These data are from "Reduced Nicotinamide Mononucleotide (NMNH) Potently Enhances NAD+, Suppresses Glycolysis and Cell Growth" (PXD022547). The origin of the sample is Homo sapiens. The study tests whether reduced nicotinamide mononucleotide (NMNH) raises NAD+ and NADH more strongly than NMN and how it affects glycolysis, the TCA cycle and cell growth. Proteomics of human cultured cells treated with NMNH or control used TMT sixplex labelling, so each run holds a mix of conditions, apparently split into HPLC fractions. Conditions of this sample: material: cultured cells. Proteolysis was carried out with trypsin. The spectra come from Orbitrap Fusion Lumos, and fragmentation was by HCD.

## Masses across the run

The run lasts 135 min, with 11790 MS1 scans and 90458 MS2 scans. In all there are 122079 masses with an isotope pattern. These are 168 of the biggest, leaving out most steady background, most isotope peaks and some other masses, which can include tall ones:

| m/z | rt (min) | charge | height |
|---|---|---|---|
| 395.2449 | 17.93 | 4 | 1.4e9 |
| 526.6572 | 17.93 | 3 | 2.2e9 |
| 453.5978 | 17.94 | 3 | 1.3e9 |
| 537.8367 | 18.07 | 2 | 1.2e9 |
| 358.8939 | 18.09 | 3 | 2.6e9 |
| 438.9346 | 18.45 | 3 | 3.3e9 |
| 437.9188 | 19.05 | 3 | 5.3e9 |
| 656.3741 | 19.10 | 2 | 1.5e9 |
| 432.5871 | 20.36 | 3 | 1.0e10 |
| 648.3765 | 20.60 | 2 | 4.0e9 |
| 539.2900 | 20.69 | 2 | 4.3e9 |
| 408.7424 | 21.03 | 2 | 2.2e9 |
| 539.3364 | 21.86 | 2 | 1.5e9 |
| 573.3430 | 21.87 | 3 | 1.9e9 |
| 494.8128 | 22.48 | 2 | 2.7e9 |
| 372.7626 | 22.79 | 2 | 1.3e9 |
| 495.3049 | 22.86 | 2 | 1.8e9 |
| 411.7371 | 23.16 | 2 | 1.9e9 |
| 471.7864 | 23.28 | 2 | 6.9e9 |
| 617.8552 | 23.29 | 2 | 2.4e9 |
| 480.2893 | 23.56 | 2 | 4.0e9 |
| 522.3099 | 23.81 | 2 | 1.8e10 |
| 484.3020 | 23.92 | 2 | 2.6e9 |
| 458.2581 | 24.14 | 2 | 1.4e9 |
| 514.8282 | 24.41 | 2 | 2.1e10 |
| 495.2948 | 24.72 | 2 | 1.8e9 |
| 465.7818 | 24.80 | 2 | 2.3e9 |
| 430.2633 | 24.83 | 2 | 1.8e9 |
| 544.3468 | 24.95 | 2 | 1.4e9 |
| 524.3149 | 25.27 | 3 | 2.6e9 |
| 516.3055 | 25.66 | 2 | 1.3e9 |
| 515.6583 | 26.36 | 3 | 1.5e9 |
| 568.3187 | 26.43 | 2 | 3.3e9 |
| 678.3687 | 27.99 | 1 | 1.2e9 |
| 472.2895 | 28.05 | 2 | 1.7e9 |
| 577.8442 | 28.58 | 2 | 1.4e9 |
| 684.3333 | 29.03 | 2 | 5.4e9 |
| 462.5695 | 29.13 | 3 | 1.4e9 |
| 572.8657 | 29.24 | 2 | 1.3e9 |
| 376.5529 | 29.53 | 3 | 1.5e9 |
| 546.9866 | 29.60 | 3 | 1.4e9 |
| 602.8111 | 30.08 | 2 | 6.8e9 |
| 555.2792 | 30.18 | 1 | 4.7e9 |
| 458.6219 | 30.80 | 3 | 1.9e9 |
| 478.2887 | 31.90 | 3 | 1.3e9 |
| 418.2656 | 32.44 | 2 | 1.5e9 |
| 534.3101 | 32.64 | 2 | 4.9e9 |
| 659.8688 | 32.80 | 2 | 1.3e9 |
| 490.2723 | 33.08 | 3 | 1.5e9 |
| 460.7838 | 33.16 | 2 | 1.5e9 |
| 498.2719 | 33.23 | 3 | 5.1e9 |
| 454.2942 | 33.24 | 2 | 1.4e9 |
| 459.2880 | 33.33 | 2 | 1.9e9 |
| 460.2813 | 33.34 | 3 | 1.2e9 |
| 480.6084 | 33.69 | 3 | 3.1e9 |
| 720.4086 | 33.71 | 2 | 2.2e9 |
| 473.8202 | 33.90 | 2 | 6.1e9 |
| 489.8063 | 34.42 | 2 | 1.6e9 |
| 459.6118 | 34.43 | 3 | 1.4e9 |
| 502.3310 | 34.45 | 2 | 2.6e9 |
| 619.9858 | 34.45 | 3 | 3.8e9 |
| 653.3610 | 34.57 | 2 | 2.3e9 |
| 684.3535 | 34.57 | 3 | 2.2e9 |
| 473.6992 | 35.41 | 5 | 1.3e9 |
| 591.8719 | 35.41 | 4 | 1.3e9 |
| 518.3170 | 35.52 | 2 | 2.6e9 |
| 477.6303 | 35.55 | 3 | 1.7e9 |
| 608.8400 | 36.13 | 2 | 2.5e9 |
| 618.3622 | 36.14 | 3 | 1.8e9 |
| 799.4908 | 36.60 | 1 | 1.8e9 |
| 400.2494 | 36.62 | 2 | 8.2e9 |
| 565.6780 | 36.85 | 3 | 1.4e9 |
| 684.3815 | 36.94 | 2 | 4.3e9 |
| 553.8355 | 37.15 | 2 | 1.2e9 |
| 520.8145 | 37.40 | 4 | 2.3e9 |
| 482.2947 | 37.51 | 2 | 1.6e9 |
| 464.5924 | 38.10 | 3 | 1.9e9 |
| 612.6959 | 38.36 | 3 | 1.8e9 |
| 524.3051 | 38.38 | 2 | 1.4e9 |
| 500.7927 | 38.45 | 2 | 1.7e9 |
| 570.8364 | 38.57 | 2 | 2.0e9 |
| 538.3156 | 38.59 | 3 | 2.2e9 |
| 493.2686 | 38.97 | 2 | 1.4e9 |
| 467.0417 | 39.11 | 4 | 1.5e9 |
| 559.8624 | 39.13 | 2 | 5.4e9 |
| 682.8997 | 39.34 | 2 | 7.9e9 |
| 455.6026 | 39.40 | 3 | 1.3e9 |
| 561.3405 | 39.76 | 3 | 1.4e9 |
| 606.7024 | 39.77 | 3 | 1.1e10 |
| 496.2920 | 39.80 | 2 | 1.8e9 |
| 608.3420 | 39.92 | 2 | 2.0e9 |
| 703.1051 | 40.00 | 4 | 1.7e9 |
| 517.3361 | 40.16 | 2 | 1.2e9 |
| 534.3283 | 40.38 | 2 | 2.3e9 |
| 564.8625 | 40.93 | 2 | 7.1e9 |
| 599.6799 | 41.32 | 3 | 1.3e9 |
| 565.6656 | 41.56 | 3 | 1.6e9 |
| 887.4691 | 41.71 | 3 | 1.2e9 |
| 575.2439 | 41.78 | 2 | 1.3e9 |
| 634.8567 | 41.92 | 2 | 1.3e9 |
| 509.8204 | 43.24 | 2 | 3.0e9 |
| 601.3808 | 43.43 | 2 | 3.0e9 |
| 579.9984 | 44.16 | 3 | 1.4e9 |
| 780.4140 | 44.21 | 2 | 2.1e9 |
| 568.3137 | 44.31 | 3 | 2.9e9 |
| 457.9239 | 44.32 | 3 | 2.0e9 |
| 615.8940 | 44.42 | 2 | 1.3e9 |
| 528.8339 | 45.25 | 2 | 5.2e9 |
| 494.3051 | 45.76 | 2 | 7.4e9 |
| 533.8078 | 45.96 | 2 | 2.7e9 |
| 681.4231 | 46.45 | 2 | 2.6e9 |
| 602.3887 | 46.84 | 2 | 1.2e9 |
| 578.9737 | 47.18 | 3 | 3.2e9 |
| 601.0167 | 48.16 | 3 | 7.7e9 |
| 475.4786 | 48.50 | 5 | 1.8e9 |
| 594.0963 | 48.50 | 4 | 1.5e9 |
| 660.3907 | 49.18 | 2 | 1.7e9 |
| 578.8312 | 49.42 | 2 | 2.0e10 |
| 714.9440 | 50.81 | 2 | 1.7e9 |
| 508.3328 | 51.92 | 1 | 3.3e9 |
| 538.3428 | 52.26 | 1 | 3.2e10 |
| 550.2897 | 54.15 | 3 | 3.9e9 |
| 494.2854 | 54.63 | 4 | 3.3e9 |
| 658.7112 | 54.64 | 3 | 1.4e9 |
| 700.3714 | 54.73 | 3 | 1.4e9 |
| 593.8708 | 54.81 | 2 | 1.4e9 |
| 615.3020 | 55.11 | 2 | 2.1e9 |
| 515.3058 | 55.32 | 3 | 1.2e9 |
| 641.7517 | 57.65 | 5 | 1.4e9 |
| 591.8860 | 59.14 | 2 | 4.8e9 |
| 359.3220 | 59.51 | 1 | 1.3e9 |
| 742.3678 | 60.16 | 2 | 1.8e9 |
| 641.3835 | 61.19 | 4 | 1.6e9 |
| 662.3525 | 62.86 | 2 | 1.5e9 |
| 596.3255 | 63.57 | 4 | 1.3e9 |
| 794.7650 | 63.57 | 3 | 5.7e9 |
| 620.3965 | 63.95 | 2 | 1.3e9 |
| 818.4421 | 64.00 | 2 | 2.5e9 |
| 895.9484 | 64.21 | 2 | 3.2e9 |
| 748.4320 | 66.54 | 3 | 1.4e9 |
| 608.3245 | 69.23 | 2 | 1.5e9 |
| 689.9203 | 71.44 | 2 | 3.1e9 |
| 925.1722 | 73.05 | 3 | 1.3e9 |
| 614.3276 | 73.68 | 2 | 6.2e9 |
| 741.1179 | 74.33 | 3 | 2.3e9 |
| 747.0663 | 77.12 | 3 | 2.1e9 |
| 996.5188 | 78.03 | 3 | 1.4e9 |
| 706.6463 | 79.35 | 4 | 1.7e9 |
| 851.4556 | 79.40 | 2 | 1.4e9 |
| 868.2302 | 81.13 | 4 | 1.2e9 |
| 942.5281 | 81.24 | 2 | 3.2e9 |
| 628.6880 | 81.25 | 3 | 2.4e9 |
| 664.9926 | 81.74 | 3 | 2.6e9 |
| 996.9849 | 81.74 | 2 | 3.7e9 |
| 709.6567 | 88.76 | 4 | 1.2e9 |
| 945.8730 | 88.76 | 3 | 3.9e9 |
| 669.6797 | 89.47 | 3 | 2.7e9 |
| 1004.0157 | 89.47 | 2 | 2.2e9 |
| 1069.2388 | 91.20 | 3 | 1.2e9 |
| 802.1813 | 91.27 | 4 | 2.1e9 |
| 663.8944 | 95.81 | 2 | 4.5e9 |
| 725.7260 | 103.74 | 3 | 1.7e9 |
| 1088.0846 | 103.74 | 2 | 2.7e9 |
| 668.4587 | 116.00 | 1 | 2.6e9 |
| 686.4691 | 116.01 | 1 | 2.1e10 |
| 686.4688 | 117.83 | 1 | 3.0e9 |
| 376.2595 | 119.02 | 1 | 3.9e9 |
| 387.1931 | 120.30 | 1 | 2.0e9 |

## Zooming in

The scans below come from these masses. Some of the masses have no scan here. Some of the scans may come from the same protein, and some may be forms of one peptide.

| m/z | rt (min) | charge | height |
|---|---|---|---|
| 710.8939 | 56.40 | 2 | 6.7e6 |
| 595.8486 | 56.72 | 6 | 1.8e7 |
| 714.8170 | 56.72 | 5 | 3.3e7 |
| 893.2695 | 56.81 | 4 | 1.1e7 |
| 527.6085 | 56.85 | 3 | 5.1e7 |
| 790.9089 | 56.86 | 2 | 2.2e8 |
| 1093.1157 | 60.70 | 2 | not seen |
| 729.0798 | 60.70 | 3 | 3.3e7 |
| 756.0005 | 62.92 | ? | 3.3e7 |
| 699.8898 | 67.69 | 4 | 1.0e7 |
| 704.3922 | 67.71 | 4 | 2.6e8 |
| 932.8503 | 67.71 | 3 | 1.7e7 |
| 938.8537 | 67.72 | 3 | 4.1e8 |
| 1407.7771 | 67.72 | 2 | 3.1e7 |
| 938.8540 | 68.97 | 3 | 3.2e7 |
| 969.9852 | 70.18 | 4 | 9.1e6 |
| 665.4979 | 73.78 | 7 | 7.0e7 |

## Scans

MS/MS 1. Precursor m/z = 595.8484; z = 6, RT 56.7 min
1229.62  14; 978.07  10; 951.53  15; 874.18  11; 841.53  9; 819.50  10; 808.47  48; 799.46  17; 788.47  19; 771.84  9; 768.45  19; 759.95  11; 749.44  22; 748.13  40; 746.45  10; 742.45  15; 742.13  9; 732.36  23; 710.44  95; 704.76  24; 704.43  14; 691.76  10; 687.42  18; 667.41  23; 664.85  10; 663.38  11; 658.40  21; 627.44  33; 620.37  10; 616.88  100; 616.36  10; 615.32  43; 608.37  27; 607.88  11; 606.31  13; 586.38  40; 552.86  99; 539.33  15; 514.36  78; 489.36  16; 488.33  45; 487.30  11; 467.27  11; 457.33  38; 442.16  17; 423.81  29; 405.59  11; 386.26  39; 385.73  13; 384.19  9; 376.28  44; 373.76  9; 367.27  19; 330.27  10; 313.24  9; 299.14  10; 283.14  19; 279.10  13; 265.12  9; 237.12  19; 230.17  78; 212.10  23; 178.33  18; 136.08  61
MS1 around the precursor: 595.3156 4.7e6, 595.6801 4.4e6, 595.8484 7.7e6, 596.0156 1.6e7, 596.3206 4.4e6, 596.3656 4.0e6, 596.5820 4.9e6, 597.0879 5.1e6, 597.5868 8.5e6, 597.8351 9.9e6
Sequences that fit:
#1 VK(tmt)ETTYYDVLGVK(tmt)PNATQEELK(tmt)K(tmt) - 99%
Protein: DnaJ homolog subfamily A member 1 (DNAJA1, P31689)
Interpreted peaks:
* 136.08 = imm(Y)
* 212.10 = int(PN)
* 230.17 = whole tag
* 237.12 = int(TY-CO)
* 265.12 = int(TY)
* 279.10 = int(YD)
* 283.14 = int(PNA)
* 367.27 = y2²⁺
* 376.28 = y1
* 384.19 = int(PNAT)
* 385.73 = b5-H2O²⁺
* 423.81 = y3²⁺
* 442.16 = int(YYD)
* 457.33 = b2
* 467.27 = b6-H2O²⁺
* 488.33 = y4²⁺
* 514.36 = int(GVK(tmt))
* 552.86 = y5²⁺
* 586.38 = b3
* 606.31 = b8-H2O²⁺
* 607.88 = y6-H2O²⁺
* 608.37 = y6-NH3²⁺
* 615.32 = b8²⁺
* 616.88 = y6²⁺
* 627.44 = int(LGVK(tmt))
* 658.40 = y11³⁺
* 664.85 = b9²⁺
* 667.41 = y7²⁺
* 687.42 = b4
* 710.44 = y13³⁺
* 748.13 = y14³⁺
* 759.95 = y9²⁺
* 788.47 = b5
* 799.46 = y10-H2O²⁺
* 808.47 = y10²⁺
* 819.50 = y16³⁺
* 951.53 = b6
* 978.07 = b13²⁺
* 1229.62 = b8

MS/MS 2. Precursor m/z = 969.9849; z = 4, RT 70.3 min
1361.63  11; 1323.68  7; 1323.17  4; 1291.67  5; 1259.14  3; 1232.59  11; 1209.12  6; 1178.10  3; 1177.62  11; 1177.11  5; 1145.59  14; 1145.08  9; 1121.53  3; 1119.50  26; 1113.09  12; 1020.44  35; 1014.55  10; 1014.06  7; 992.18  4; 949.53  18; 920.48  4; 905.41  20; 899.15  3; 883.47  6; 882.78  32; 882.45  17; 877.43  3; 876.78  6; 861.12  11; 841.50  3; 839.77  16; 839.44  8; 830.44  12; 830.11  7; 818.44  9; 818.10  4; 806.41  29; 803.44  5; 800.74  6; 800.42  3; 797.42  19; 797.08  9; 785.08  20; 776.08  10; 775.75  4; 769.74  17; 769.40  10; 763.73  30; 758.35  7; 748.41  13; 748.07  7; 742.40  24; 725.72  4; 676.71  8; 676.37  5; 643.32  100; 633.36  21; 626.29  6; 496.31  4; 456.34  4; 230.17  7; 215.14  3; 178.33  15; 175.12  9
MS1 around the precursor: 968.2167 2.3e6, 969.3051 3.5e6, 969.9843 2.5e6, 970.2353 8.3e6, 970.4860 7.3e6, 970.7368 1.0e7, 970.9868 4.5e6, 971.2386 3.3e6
Sequences that fit:
#1 (tmt)-LLPERK(tmt)EVEETDEM(ox)DQVELVDFDPNQER - 99%
Protein: DnaJ homolog subfamily A member 1 (DNAJA1, P31689)
Interpreted peaks:
* 175.12 = y1
* 230.17 = whole tag
* 456.34 = b2
* 626.29 = y5-NH3
* 633.36 = b12³⁺
* 643.32 = y5
* 676.37 = b13³⁺
* 676.71 = b13³⁺ iso1
* 758.35 = y6
* 763.73 = b15³⁺
* 806.41 = b16³⁺
* 839.44 = b17³⁺
* 839.77 = b17³⁺ iso1
* 841.50 = b10²⁺
* 882.45 = b18³⁺
* 882.78 = b18³⁺ iso1
* 905.41 = y7
* 949.53 = b12²⁺
* 1014.06 = b13²⁺
* 1014.55 = b13²⁺ iso1
* 1020.44 = y8
* 1119.50 = y9
* 1145.08 = b15²⁺
* 1145.59 = b15²⁺ iso1
* 1209.12 = b16²⁺
* 1232.59 = y10
* 1323.17 = b18²⁺
* 1323.68 = b18²⁺ iso1
* 1361.63 = y11

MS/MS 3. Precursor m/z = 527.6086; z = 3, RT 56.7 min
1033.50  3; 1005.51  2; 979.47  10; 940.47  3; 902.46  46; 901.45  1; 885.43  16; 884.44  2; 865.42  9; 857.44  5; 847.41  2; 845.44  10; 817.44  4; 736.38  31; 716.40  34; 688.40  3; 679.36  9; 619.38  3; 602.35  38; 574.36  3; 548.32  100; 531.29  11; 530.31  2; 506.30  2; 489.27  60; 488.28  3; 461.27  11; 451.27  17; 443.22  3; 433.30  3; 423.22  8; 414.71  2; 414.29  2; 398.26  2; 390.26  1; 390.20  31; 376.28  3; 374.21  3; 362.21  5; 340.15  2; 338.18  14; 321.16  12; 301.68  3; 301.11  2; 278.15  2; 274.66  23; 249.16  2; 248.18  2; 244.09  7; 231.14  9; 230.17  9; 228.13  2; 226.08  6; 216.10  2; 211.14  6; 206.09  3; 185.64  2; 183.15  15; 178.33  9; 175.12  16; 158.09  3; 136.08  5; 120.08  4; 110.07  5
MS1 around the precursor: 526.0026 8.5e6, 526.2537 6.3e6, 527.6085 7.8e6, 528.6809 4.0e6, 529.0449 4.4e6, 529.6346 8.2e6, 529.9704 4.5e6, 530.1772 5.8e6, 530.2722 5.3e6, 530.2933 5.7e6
Sequences that fit:
#1 (tmt)-C(cam)VLNEGMPIYR - 99%
Protein: DnaJ homolog subfamily A member 1 (DNAJA1, P31689)
Interpreted peaks:
* 136.08 = imm(Y)
* 158.09 = y1-NH3
* 175.12 = y1
* 183.15 = int(PI-CO)
* 211.14 = int(PI)
* 216.10 = int(NE-CO)
* 226.08 = int(NE-H2O)
* 228.13 = int(LN)
* 230.17 = whole tag
* 244.09 = int(NE)
* 274.66 = y4²⁺
* 301.11 = int(NEG)
* 321.16 = y2-NH3
* 338.18 = y2
* 362.21 = a1
* 374.21 = int(PIY)
* 390.20 = b1
* 451.27 = y3
* 461.27 = a2
* 489.27 = b2
* 530.31 = y4-H2O
* 531.29 = y4-NH3
* 548.32 = y4
* 574.36 = a3
* 602.35 = b3
* 679.36 = y5
* 688.40 = a4
* 716.40 = b4
* 736.38 = y6
* 817.44 = a5
* 845.44 = b5
* 847.41 = y7-H2O
* 865.42 = y7
* 884.44 = b6-H2O
* 885.43 = b6-NH3
* 902.46 = b6
* 979.47 = y8
* 1005.51 = a7
* 1033.50 = b7

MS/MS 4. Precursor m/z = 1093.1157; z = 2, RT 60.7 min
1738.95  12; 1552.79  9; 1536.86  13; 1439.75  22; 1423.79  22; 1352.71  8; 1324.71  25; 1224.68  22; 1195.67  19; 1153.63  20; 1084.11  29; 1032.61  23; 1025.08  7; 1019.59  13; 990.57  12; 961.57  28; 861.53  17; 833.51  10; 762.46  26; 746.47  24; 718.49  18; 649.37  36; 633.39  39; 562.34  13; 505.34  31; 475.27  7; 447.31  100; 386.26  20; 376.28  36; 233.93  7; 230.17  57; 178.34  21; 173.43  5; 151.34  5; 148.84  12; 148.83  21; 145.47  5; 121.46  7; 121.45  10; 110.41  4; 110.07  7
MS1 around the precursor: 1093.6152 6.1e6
Sequences that fit:
#1 FK(tmt)QISQAYEVLSDAK(tmt) - 99%
Protein: DnaJ homolog subfamily A member 1 (DNAJA1, P31689)
Interpreted peaks:
* 230.17 = whole tag
* 376.28 = y1
* 447.31 = y2
* 505.34 = b2
* 562.34 = y3
* 633.39 = b3
* 649.37 = y4
* 718.49 = a4
* 746.47 = b4
* 762.46 = y5
* 833.51 = b5
* 861.53 = y6
* 961.57 = b6
* 990.57 = y7
* 1019.59 = y14²⁺
* 1032.61 = b7
* 1084.11 = prec-H2O²⁺
* 1153.63 = y8
* 1195.67 = b8
* 1224.68 = y9
* 1324.71 = b9
* 1352.71 = y10
* 1423.79 = b10
* 1439.75 = y11
* 1536.86 = b11
* 1738.95 = b13

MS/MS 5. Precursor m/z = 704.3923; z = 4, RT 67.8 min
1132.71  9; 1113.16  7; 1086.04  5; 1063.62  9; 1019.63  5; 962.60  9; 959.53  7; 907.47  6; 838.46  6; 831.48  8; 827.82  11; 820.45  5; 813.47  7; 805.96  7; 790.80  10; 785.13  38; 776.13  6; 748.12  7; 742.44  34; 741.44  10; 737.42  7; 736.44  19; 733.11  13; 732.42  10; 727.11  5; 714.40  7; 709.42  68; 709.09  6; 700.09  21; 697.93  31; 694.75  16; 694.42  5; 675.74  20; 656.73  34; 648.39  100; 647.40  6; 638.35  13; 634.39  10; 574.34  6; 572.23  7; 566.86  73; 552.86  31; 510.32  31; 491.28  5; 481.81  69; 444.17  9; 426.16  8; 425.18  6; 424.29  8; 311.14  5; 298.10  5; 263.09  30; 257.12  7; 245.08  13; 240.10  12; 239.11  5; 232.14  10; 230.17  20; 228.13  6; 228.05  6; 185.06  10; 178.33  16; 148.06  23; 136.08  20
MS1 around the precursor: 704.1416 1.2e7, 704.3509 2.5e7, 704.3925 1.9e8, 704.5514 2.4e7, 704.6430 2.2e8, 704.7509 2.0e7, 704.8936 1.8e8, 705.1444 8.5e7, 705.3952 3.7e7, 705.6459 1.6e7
Sequences that fit:
#1 (tmt)-K(tmt)FLDGIYVSEK(tmt)GTVQQADE - 99%
Protein: Large ribosomal subunit protein uL6 (RPL9, P32969)
Interpreted peaks:
* 136.08 = imm(Y)
* 148.06 = y1
* 228.13 = int(VQ)
* 230.17 = whole tag
* 245.08 = y2-H2O
* 257.12 = int(QQ)
* 263.09 = y2
* 424.29 = b3²⁺
* 444.17 = y4-H2O
* 481.81 = b4²⁺
* 510.32 = b5²⁺
* 566.86 = b6²⁺
* 572.23 = y5-H2O
* 574.34 = int(SEK(tmt))
* 648.39 = b7²⁺
* 656.73 = b11³⁺
* 675.74 = b12³⁺
* 697.93 = b8²⁺
* 709.42 = b13³⁺
* 741.44 = b9²⁺
* 742.44 = b14³⁺
* 785.13 = b15³⁺
* 805.96 = b10²⁺
* 827.82 = b16³⁺
* 962.60 = b4
* 1019.63 = b5
* 1063.62 = b13²⁺
* 1113.16 = b14²⁺
* 1132.71 = b6

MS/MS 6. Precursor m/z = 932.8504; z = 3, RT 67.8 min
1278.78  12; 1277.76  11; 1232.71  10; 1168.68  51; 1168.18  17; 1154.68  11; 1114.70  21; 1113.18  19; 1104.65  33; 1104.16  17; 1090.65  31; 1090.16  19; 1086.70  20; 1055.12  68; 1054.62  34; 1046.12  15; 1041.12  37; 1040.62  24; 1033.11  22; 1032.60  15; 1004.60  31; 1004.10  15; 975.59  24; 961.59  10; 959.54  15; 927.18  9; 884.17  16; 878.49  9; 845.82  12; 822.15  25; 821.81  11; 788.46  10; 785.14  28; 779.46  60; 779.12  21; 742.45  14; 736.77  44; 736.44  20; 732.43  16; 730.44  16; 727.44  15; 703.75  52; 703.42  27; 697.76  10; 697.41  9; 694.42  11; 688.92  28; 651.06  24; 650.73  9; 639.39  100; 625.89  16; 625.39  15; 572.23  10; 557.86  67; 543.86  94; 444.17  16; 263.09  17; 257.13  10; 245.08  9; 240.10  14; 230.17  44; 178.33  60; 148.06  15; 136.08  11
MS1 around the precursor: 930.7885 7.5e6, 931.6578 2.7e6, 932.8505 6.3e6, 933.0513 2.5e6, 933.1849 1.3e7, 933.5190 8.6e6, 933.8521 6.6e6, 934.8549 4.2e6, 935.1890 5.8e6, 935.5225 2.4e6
Against scan 5, this peptide measures about 18.01 Da lighter. The peaks in common include that scan's y1 and y2. Moved by the same mass, divided by the ion's charge: that scan's b6 to 1114.70, b6²⁺ to 557.86, b7²⁺ to 639.39, b8²⁺ to 688.92, b9²⁺ to 732.43.
Sequences that fit:
#1 (tmt)-K(tmt)FLD(-h2o)GIYVSEK(tmt)GTVQQADE - 85%
Protein: Large ribosomal subunit protein uL6 (RPL9, P32969)
Interpreted peaks:
* 136.08 = imm(Y)
* 148.06 = y1
* 230.17 = whole tag
* 245.08 = y2-H2O
* 263.09 = y2
* 444.17 = y4-H2O
* 557.86 = b6²⁺
* 572.23 = y5-H2O
* 639.39 = b7²⁺
* 688.92 = b8²⁺
* 732.43 = b9²⁺
* 927.18 = prec-NH3³⁺
* 975.59 = b11²⁺
* 1004.10 = b12²⁺
* 1004.60 = b12²⁺ iso1
* 1054.62 = b13²⁺
* 1055.12 = b13²⁺ iso1
* 1086.70 = a6
* 1104.16 = b14²⁺
* 1104.65 = b14²⁺ iso1
* 1114.70 = b6
* 1168.18 = b15²⁺
* 1277.76 = b7
* 1278.78 = b7 iso1

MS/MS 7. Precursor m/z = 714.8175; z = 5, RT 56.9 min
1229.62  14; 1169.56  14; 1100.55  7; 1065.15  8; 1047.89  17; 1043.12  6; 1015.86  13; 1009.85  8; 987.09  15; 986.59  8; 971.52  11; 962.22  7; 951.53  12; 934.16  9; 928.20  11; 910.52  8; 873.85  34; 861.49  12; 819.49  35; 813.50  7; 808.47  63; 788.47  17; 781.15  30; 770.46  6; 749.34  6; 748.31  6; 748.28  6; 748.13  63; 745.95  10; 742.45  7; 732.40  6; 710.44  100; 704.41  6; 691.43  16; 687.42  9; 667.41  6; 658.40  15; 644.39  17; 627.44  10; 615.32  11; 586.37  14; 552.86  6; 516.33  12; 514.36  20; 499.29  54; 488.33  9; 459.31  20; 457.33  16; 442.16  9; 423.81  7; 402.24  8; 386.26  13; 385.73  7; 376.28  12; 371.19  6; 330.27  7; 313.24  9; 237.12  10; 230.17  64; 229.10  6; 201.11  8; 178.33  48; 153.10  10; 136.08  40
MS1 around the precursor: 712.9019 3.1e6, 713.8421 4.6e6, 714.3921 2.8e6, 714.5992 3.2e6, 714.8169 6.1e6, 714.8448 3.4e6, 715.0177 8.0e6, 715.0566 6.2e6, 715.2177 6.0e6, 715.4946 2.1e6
Same neutral mass as scan 1, in a different charge state and at about the same time. Shared peaks include that scan's y4²⁺, y5²⁺, y7²⁺, y10²⁺, y11³⁺, y13³⁺, y14³⁺ and y16³⁺.
Sequences that fit:
#1 VK(tmt)ETTYYDVLGVK(tmt)PNATQEELK(tmt)K(tmt) - 99%
Protein: DnaJ homolog subfamily A member 1 (DNAJA1, P31689)
Interpreted peaks:
* 136.08 = imm(Y)
* 230.17 = whole tag
* 376.28 = y1
* 385.73 = b5-H2O²⁺
* 423.81 = y3²⁺
* 442.16 = int(YYD)
* 457.33 = b2
* 488.33 = y4²⁺
* 514.36 = int(GVK(tmt))
* 552.86 = y5²⁺
* 586.37 = b3
* 615.32 = b8²⁺
* 627.44 = int(LGVK(tmt))
* 658.40 = y11³⁺
* 667.41 = y7²⁺
* 687.42 = b4
* 691.43 = y12³⁺
* 710.44 = y13³⁺
* 748.13 = y14³⁺
* 770.46 = b5-H2O
* 781.15 = y15³⁺
* 788.47 = b5
* 808.47 = y10²⁺
* 819.49 = y16³⁺
* 873.85 = y17³⁺
* 928.20 = y18³⁺
* 951.53 = b6
* 1065.15 = y13²⁺
* 1229.62 = b8

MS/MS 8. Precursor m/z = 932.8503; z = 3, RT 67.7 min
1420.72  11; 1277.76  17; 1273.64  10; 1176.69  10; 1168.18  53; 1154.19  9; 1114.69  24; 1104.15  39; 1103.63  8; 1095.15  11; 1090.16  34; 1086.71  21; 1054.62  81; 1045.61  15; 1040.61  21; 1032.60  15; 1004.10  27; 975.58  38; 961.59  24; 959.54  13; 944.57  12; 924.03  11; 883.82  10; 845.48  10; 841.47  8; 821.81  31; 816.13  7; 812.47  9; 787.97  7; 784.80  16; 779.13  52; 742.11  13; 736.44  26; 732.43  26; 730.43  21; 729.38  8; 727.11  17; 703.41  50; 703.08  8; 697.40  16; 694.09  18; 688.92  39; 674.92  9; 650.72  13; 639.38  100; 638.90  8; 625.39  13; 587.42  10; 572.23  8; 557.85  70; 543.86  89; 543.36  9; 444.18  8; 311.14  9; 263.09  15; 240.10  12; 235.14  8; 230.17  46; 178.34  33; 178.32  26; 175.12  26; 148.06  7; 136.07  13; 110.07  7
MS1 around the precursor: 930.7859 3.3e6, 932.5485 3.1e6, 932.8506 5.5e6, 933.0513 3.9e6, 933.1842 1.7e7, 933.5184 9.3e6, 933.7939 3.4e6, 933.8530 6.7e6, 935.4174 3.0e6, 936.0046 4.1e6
Same precursor as scan 6 and at about the same time. The peaks in common include scan 6's b9²⁺, b11²⁺, b12²⁺, b13²⁺, b14²⁺, b15²⁺, y1 and y2.
Sequences that fit:
#1 (tmt)-K(tmt)FLD(-h2o)GIYVSEK(tmt)GTVQQADE - 85%
Protein: Large ribosomal subunit protein uL6 (RPL9, P32969)
Interpreted peaks:
* 136.07 = imm(Y)
* 148.06 = y1
* 230.17 = whole tag
* 263.09 = y2
* 444.18 = y4-H2O
* 557.85 = b6²⁺
* 572.23 = y5-H2O
* 587.42 = b1
* 639.38 = b7²⁺
* 688.92 = b8²⁺
* 732.43 = b9²⁺
* 975.58 = b11²⁺
* 1004.10 = b12²⁺
* 1045.61 = b13-H2O²⁺
* 1054.62 = b13²⁺
* 1086.71 = a6
* 1095.15 = b14-H2O²⁺
* 1104.15 = b14²⁺
* 1114.69 = b6
* 1168.18 = b15²⁺
* 1277.76 = b7
* 1420.72 = y11

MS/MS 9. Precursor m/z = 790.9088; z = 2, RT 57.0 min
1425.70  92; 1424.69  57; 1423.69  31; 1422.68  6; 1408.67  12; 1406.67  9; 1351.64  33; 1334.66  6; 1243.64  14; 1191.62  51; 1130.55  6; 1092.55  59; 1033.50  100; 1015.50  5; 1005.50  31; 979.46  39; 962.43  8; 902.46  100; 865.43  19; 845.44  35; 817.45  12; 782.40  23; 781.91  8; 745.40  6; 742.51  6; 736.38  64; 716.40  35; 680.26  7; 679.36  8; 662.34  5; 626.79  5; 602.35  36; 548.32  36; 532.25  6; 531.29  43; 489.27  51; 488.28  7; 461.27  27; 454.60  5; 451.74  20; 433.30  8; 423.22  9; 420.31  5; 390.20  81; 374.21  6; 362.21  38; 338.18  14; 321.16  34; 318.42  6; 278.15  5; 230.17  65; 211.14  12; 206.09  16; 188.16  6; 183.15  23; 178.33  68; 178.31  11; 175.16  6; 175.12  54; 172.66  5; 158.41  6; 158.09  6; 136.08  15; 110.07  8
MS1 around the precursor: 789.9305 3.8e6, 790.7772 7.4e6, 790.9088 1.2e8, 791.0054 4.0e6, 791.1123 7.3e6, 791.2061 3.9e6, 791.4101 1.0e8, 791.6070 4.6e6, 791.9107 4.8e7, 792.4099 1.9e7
Same neutral mass as scan 3, at another charge and at about the same time. Shared peaks include that scan's b7, y1, y2, y4, y5, y6, y7 and y8.
Sequences that fit:
#1 (tmt)-C(cam)VLNEGMPIYR - 99%
Protein: DnaJ homolog subfamily A member 1 (DNAJA1, P31689)
Interpreted peaks:
* 136.08 = imm(Y)
* 158.09 = y1-NH3
* 175.12 = y1
* 183.15 = int(PI-CO)
* 211.14 = int(PI)
* 230.17 = whole tag
* 321.16 = y2-NH3
* 338.18 = y2
* 362.21 = a1
* 374.21 = int(PIY)
* 390.20 = b1
* 461.27 = a2
* 489.27 = b2
* 531.29 = y4-NH3
* 548.32 = y4
* 602.35 = b3
* 662.34 = y5-NH3
* 679.36 = y5
* 716.40 = b4
* 736.38 = y6
* 781.91 = prec-H2O²⁺
* 782.40 = prec-NH3²⁺
* 817.45 = a5
* 845.44 = b5
* 865.43 = y7
* 902.46 = b6
* 962.43 = y8-NH3
* 979.46 = y8
* 1005.50 = a7
* 1033.50 = b7
* 1092.55 = y9
* 1130.55 = b8
* 1191.62 = y10
* 1243.64 = b9

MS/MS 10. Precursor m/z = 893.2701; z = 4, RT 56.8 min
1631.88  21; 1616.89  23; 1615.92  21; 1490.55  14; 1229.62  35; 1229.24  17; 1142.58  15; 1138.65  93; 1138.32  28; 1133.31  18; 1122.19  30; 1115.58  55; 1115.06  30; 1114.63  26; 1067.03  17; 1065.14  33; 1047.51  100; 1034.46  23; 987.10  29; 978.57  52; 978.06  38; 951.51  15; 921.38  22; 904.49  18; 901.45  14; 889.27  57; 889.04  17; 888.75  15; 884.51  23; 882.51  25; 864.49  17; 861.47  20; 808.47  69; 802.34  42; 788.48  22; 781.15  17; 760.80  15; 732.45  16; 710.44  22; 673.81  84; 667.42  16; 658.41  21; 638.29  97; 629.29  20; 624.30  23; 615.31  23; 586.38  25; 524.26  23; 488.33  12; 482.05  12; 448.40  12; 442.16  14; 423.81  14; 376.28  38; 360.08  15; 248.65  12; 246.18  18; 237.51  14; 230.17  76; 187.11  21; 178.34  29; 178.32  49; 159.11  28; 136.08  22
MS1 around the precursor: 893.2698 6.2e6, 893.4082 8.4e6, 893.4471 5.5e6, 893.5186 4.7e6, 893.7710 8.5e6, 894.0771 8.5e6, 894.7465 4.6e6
Same neutral mass as scan 7, at another charge and at about the same time. Shared peaks include scan 7's y3²⁺, y4²⁺, y7²⁺, y10²⁺, y11³⁺, y13²⁺, y13³⁺ and y15³⁺.
Sequences that fit:
#1 VK(tmt)ETTYYDVLGVK(tmt)PNATQEELK(tmt)K(tmt) - 90%
Protein: DnaJ homolog subfamily A member 1 (DNAJA1, P31689)
Interpreted peaks:
* 136.08 = imm(Y)
* 230.17 = whole tag
* 376.28 = y1
* 423.81 = y3²⁺
* 488.33 = y4²⁺
* 586.38 = b3
* 615.31 = b8²⁺
* 658.41 = y11³⁺
* 667.42 = y7²⁺
* 710.44 = y13³⁺
* 781.15 = y15³⁺
* 788.48 = b5
* 808.47 = y10²⁺
* 978.06 = b13²⁺
* 978.57 = y11-NH3²⁺
* 987.10 = y11²⁺
* 1065.14 = y13²⁺
* 1229.62 = b8
* 1615.92 = y10

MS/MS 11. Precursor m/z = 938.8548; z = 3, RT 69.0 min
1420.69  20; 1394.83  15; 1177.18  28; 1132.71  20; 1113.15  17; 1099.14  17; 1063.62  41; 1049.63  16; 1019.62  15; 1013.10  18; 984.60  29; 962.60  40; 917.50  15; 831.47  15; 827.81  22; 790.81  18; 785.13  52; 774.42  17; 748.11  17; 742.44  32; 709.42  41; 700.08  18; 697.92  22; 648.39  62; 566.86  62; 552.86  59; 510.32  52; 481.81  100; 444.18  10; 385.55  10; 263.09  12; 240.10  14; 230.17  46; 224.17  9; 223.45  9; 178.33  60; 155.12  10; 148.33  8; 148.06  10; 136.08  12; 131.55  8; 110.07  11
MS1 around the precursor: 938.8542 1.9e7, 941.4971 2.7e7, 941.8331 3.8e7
The same neutral mass as scan 5, at another charge. The peaks in common include scan 5's b6, b6²⁺, b7²⁺, b8²⁺, b13²⁺, b14²⁺, y1 and y2.
Sequences that fit:
#1 (tmt)-K(tmt)FLDGIYVSEK(tmt)GTVQQADE - 99%
Protein: Large ribosomal subunit protein uL6 (RPL9, P32969)
Interpreted peaks:
* 136.08 = imm(Y)
* 148.06 = y1
* 230.17 = whole tag
* 263.09 = y2
* 444.18 = y4-H2O
* 481.81 = b4²⁺
* 510.32 = b5²⁺
* 566.86 = b6²⁺
* 648.39 = b7²⁺
* 697.92 = b8²⁺
* 962.60 = b4
* 984.60 = b11²⁺
* 1013.10 = b12²⁺
* 1019.62 = b5
* 1063.62 = b13²⁺
* 1113.15 = b14²⁺
* 1132.71 = b6
* 1177.18 = b15²⁺
* 1394.83 = b8
* 1420.69 = y11

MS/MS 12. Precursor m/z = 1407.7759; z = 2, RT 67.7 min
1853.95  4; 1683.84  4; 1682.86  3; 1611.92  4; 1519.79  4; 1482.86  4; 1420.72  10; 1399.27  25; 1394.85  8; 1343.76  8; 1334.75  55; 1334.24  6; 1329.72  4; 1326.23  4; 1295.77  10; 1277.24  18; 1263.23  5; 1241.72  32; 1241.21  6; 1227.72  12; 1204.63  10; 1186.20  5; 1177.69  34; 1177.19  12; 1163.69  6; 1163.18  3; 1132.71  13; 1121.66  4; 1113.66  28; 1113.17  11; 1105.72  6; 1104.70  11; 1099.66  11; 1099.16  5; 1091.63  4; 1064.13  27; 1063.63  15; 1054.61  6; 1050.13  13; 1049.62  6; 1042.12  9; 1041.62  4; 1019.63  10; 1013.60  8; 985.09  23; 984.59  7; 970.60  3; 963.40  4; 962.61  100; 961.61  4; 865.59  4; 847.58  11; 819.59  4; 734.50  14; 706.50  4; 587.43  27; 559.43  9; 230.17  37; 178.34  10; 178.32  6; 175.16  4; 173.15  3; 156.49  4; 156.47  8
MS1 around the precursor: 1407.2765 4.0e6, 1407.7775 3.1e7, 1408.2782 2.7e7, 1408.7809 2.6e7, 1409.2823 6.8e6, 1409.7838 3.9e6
The same neutral mass as scan 5, in a different charge state and at about the same time. Shared peaks include that scan's b4, b5, b6, b13²⁺ and b14²⁺.
Sequences that fit:
#1 (tmt)-K(tmt)FLDGIYVSEK(tmt)GTVQQADE - 99%
Protein: Large ribosomal subunit protein uL6 (RPL9, P32969)
Interpreted peaks:
* 230.17 = whole tag
* 559.43 = a1
* 587.43 = b1
* 706.50 = a2
* 734.50 = b2
* 819.59 = a3
* 847.58 = b3
* 962.61 = b4
* 984.59 = b11²⁺
* 1019.63 = b5
* 1054.61 = b13-H2O²⁺
* 1063.63 = b13²⁺
* 1064.13 = b13²⁺ iso1
* 1113.17 = b14²⁺
* 1132.71 = b6
* 1177.19 = b15²⁺
* 1204.63 = y9
* 1241.21 = b16²⁺
* 1295.77 = b7
* 1334.24 = b18²⁺
* 1394.85 = b8
* 1399.27 = prec-NH3²⁺
* 1420.72 = y11
* 1519.79 = y12

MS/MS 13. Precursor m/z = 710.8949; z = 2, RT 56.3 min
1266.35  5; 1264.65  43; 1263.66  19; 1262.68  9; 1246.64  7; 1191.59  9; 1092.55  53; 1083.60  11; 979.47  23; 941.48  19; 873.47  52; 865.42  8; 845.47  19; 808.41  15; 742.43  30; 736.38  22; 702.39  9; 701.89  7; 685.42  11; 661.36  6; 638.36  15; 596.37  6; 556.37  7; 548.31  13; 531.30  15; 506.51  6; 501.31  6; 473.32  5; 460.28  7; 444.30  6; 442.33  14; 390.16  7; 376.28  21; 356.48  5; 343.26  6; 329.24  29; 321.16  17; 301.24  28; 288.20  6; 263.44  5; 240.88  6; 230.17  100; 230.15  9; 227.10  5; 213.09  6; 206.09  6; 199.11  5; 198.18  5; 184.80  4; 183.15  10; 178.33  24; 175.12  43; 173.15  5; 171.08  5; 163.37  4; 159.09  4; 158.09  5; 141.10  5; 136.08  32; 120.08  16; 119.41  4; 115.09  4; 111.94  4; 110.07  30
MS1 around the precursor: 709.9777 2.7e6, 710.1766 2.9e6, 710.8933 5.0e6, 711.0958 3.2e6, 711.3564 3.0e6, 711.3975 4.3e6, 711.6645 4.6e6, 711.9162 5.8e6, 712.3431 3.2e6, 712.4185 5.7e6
Against scan 9, the neutral mass is about 160.03 Da lighter. Shared peaks include scan 9's y1, y4, y6, y7, y8 and y9. Moved by the same mass: that scan's b2 to 329.24 (b1 here), b3 to 442.33 (b2 here), b4 to 556.37 (b3 here), b5 to 685.42 (b4 here), b6 to 742.43 (b5 here).
Sequences that fit:
#1 (tmt)-VLNEGMPIYR - 99%
Protein: DnaJ homolog subfamily A member 1 (DNAJA1, P31689)
Interpreted peaks:
* 136.08 = imm(Y)
* 158.09 = y1-NH3
* 175.12 = y1
* 230.17 = whole tag
* 301.24 = a1
* 321.16 = y2-NH3
* 329.24 = b1
* 442.33 = b2
* 531.30 = y4-NH3
* 548.31 = y4
* 556.37 = b3
* 685.42 = b4
* 701.89 = prec-H2O²⁺
* 702.39 = prec-NH3²⁺
* 736.38 = y6
* 742.43 = b5
* 865.42 = y7
* 873.47 = b6
* 979.47 = y8
* 1083.60 = b8
* 1092.55 = y9

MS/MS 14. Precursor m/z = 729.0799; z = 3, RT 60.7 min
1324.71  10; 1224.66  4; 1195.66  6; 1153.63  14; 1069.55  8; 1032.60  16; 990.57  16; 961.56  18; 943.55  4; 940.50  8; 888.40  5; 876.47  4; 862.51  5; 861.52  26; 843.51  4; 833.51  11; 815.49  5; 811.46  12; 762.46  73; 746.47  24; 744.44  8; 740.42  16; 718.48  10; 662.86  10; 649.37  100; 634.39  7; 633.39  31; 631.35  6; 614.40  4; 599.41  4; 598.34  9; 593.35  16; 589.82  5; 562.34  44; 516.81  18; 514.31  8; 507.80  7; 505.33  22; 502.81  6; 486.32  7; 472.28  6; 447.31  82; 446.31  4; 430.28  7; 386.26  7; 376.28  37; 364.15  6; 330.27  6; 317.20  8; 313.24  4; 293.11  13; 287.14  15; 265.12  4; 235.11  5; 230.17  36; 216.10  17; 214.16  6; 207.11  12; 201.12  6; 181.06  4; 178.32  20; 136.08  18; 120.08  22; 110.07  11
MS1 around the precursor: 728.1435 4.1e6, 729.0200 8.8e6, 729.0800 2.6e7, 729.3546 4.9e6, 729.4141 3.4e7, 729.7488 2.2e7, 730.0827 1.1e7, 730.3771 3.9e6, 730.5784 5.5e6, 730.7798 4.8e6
The same neutral mass as scan 4, in a different charge state and at about the same time. Shared peaks include scan 4's y2, y3, y4, y5, y6, y7, y8 and y9.
Sequences that fit:
#1 FK(tmt)QISQAYEVLSDAK(tmt) - 99%
Protein: DnaJ homolog subfamily A member 1 (DNAJA1, P31689)
Interpreted peaks:
* 120.08 = imm(F)
* 136.08 = imm(Y)
* 201.12 = int(IS)
* 207.11 = int(AY-CO)
* 216.10 = int(SQ)
* 230.17 = whole tag
* 235.11 = int(AY)
* 265.12 = int(YE-CO)
* 287.14 = int(SQA)
* 293.11 = int(YE)
* 317.20 = b3²⁺
* 364.15 = int(AYE)
* 376.28 = y1
* 430.28 = y2-NH3
* 447.31 = y2
* 472.28 = b6-H2O²⁺
* 486.32 = int(K(tmt)Q)
* 505.33 = b2
* 507.80 = b7-H2O²⁺
* 516.81 = b7²⁺
* 562.34 = y3
* 589.82 = b8-NH3²⁺
* 598.34 = b8²⁺
* 599.41 = int(K(tmt)QI)
* 631.35 = y4-H2O
* 633.39 = b3
* 649.37 = y4
* 662.86 = b9²⁺
* 718.48 = a4
* 744.44 = y5-H2O
* 746.47 = b4
* 762.46 = y5
* 815.49 = b5-H2O
* 833.51 = b5
* 843.51 = y6-H2O
* 861.52 = y6
* 943.55 = b6-H2O
* 961.56 = b6
* 990.57 = y7
* 1032.60 = b7
* 1153.63 = y8
* 1195.66 = b8
* 1224.66 = y9
* 1324.71 = b9

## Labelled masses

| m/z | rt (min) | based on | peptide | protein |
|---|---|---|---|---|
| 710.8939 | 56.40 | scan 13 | (tmt)-VLNEGMPIYR | DNAJA1 |
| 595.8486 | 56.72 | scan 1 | VK(tmt)ETTYYDVLGVK(tmt)PNATQEELK(tmt)K(tmt) | DNAJA1 |
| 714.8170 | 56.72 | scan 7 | VK(tmt)ETTYYDVLGVK(tmt)PNATQEELK(tmt)K(tmt) | DNAJA1 |
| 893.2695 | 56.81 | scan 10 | VK(tmt)ETTYYDVLGVK(tmt)PNATQEELK(tmt)K(tmt) | DNAJA1 |
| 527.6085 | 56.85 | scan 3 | (tmt)-C(cam)VLNEGMPIYR | DNAJA1 |
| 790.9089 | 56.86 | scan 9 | (tmt)-C(cam)VLNEGMPIYR | DNAJA1 |
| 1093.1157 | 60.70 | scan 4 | FK(tmt)QISQAYEVLSDAK(tmt) | DNAJA1 |
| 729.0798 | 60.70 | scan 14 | FK(tmt)QISQAYEVLSDAK(tmt) | DNAJA1 |
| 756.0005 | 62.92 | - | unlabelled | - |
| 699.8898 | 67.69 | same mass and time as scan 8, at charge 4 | (tmt)-K(tmt)FLD(-h2o)GIYVSEK(tmt)GTVQQADE | RPL9 |
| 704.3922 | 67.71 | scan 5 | (tmt)-K(tmt)FLDGIYVSEK(tmt)GTVQQADE | RPL9 |
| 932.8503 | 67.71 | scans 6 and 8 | (tmt)-K(tmt)FLD(-h2o)GIYVSEK(tmt)GTVQQADE | RPL9 |
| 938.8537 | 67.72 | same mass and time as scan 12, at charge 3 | (tmt)-K(tmt)FLDGIYVSEK(tmt)GTVQQADE | RPL9 |
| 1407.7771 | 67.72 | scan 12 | (tmt)-K(tmt)FLDGIYVSEK(tmt)GTVQQADE | RPL9 |
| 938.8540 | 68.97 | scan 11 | (tmt)-K(tmt)FLDGIYVSEK(tmt)GTVQQADE | RPL9 |
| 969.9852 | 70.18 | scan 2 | (tmt)-LLPERK(tmt)EVEETDEM(ox)DQVELVDFDPNQER | DNAJA1 |
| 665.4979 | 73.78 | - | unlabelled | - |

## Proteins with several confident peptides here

- Scans 1, 2, 3, 4, 7, 9, 10, 13 and 14: 5 peptides of DnaJ homolog subfamily A member 1 (DNAJA1, P31689). These scans cover residues 2-24, 45-59, 302-312 and 345-372 of its 397 residues.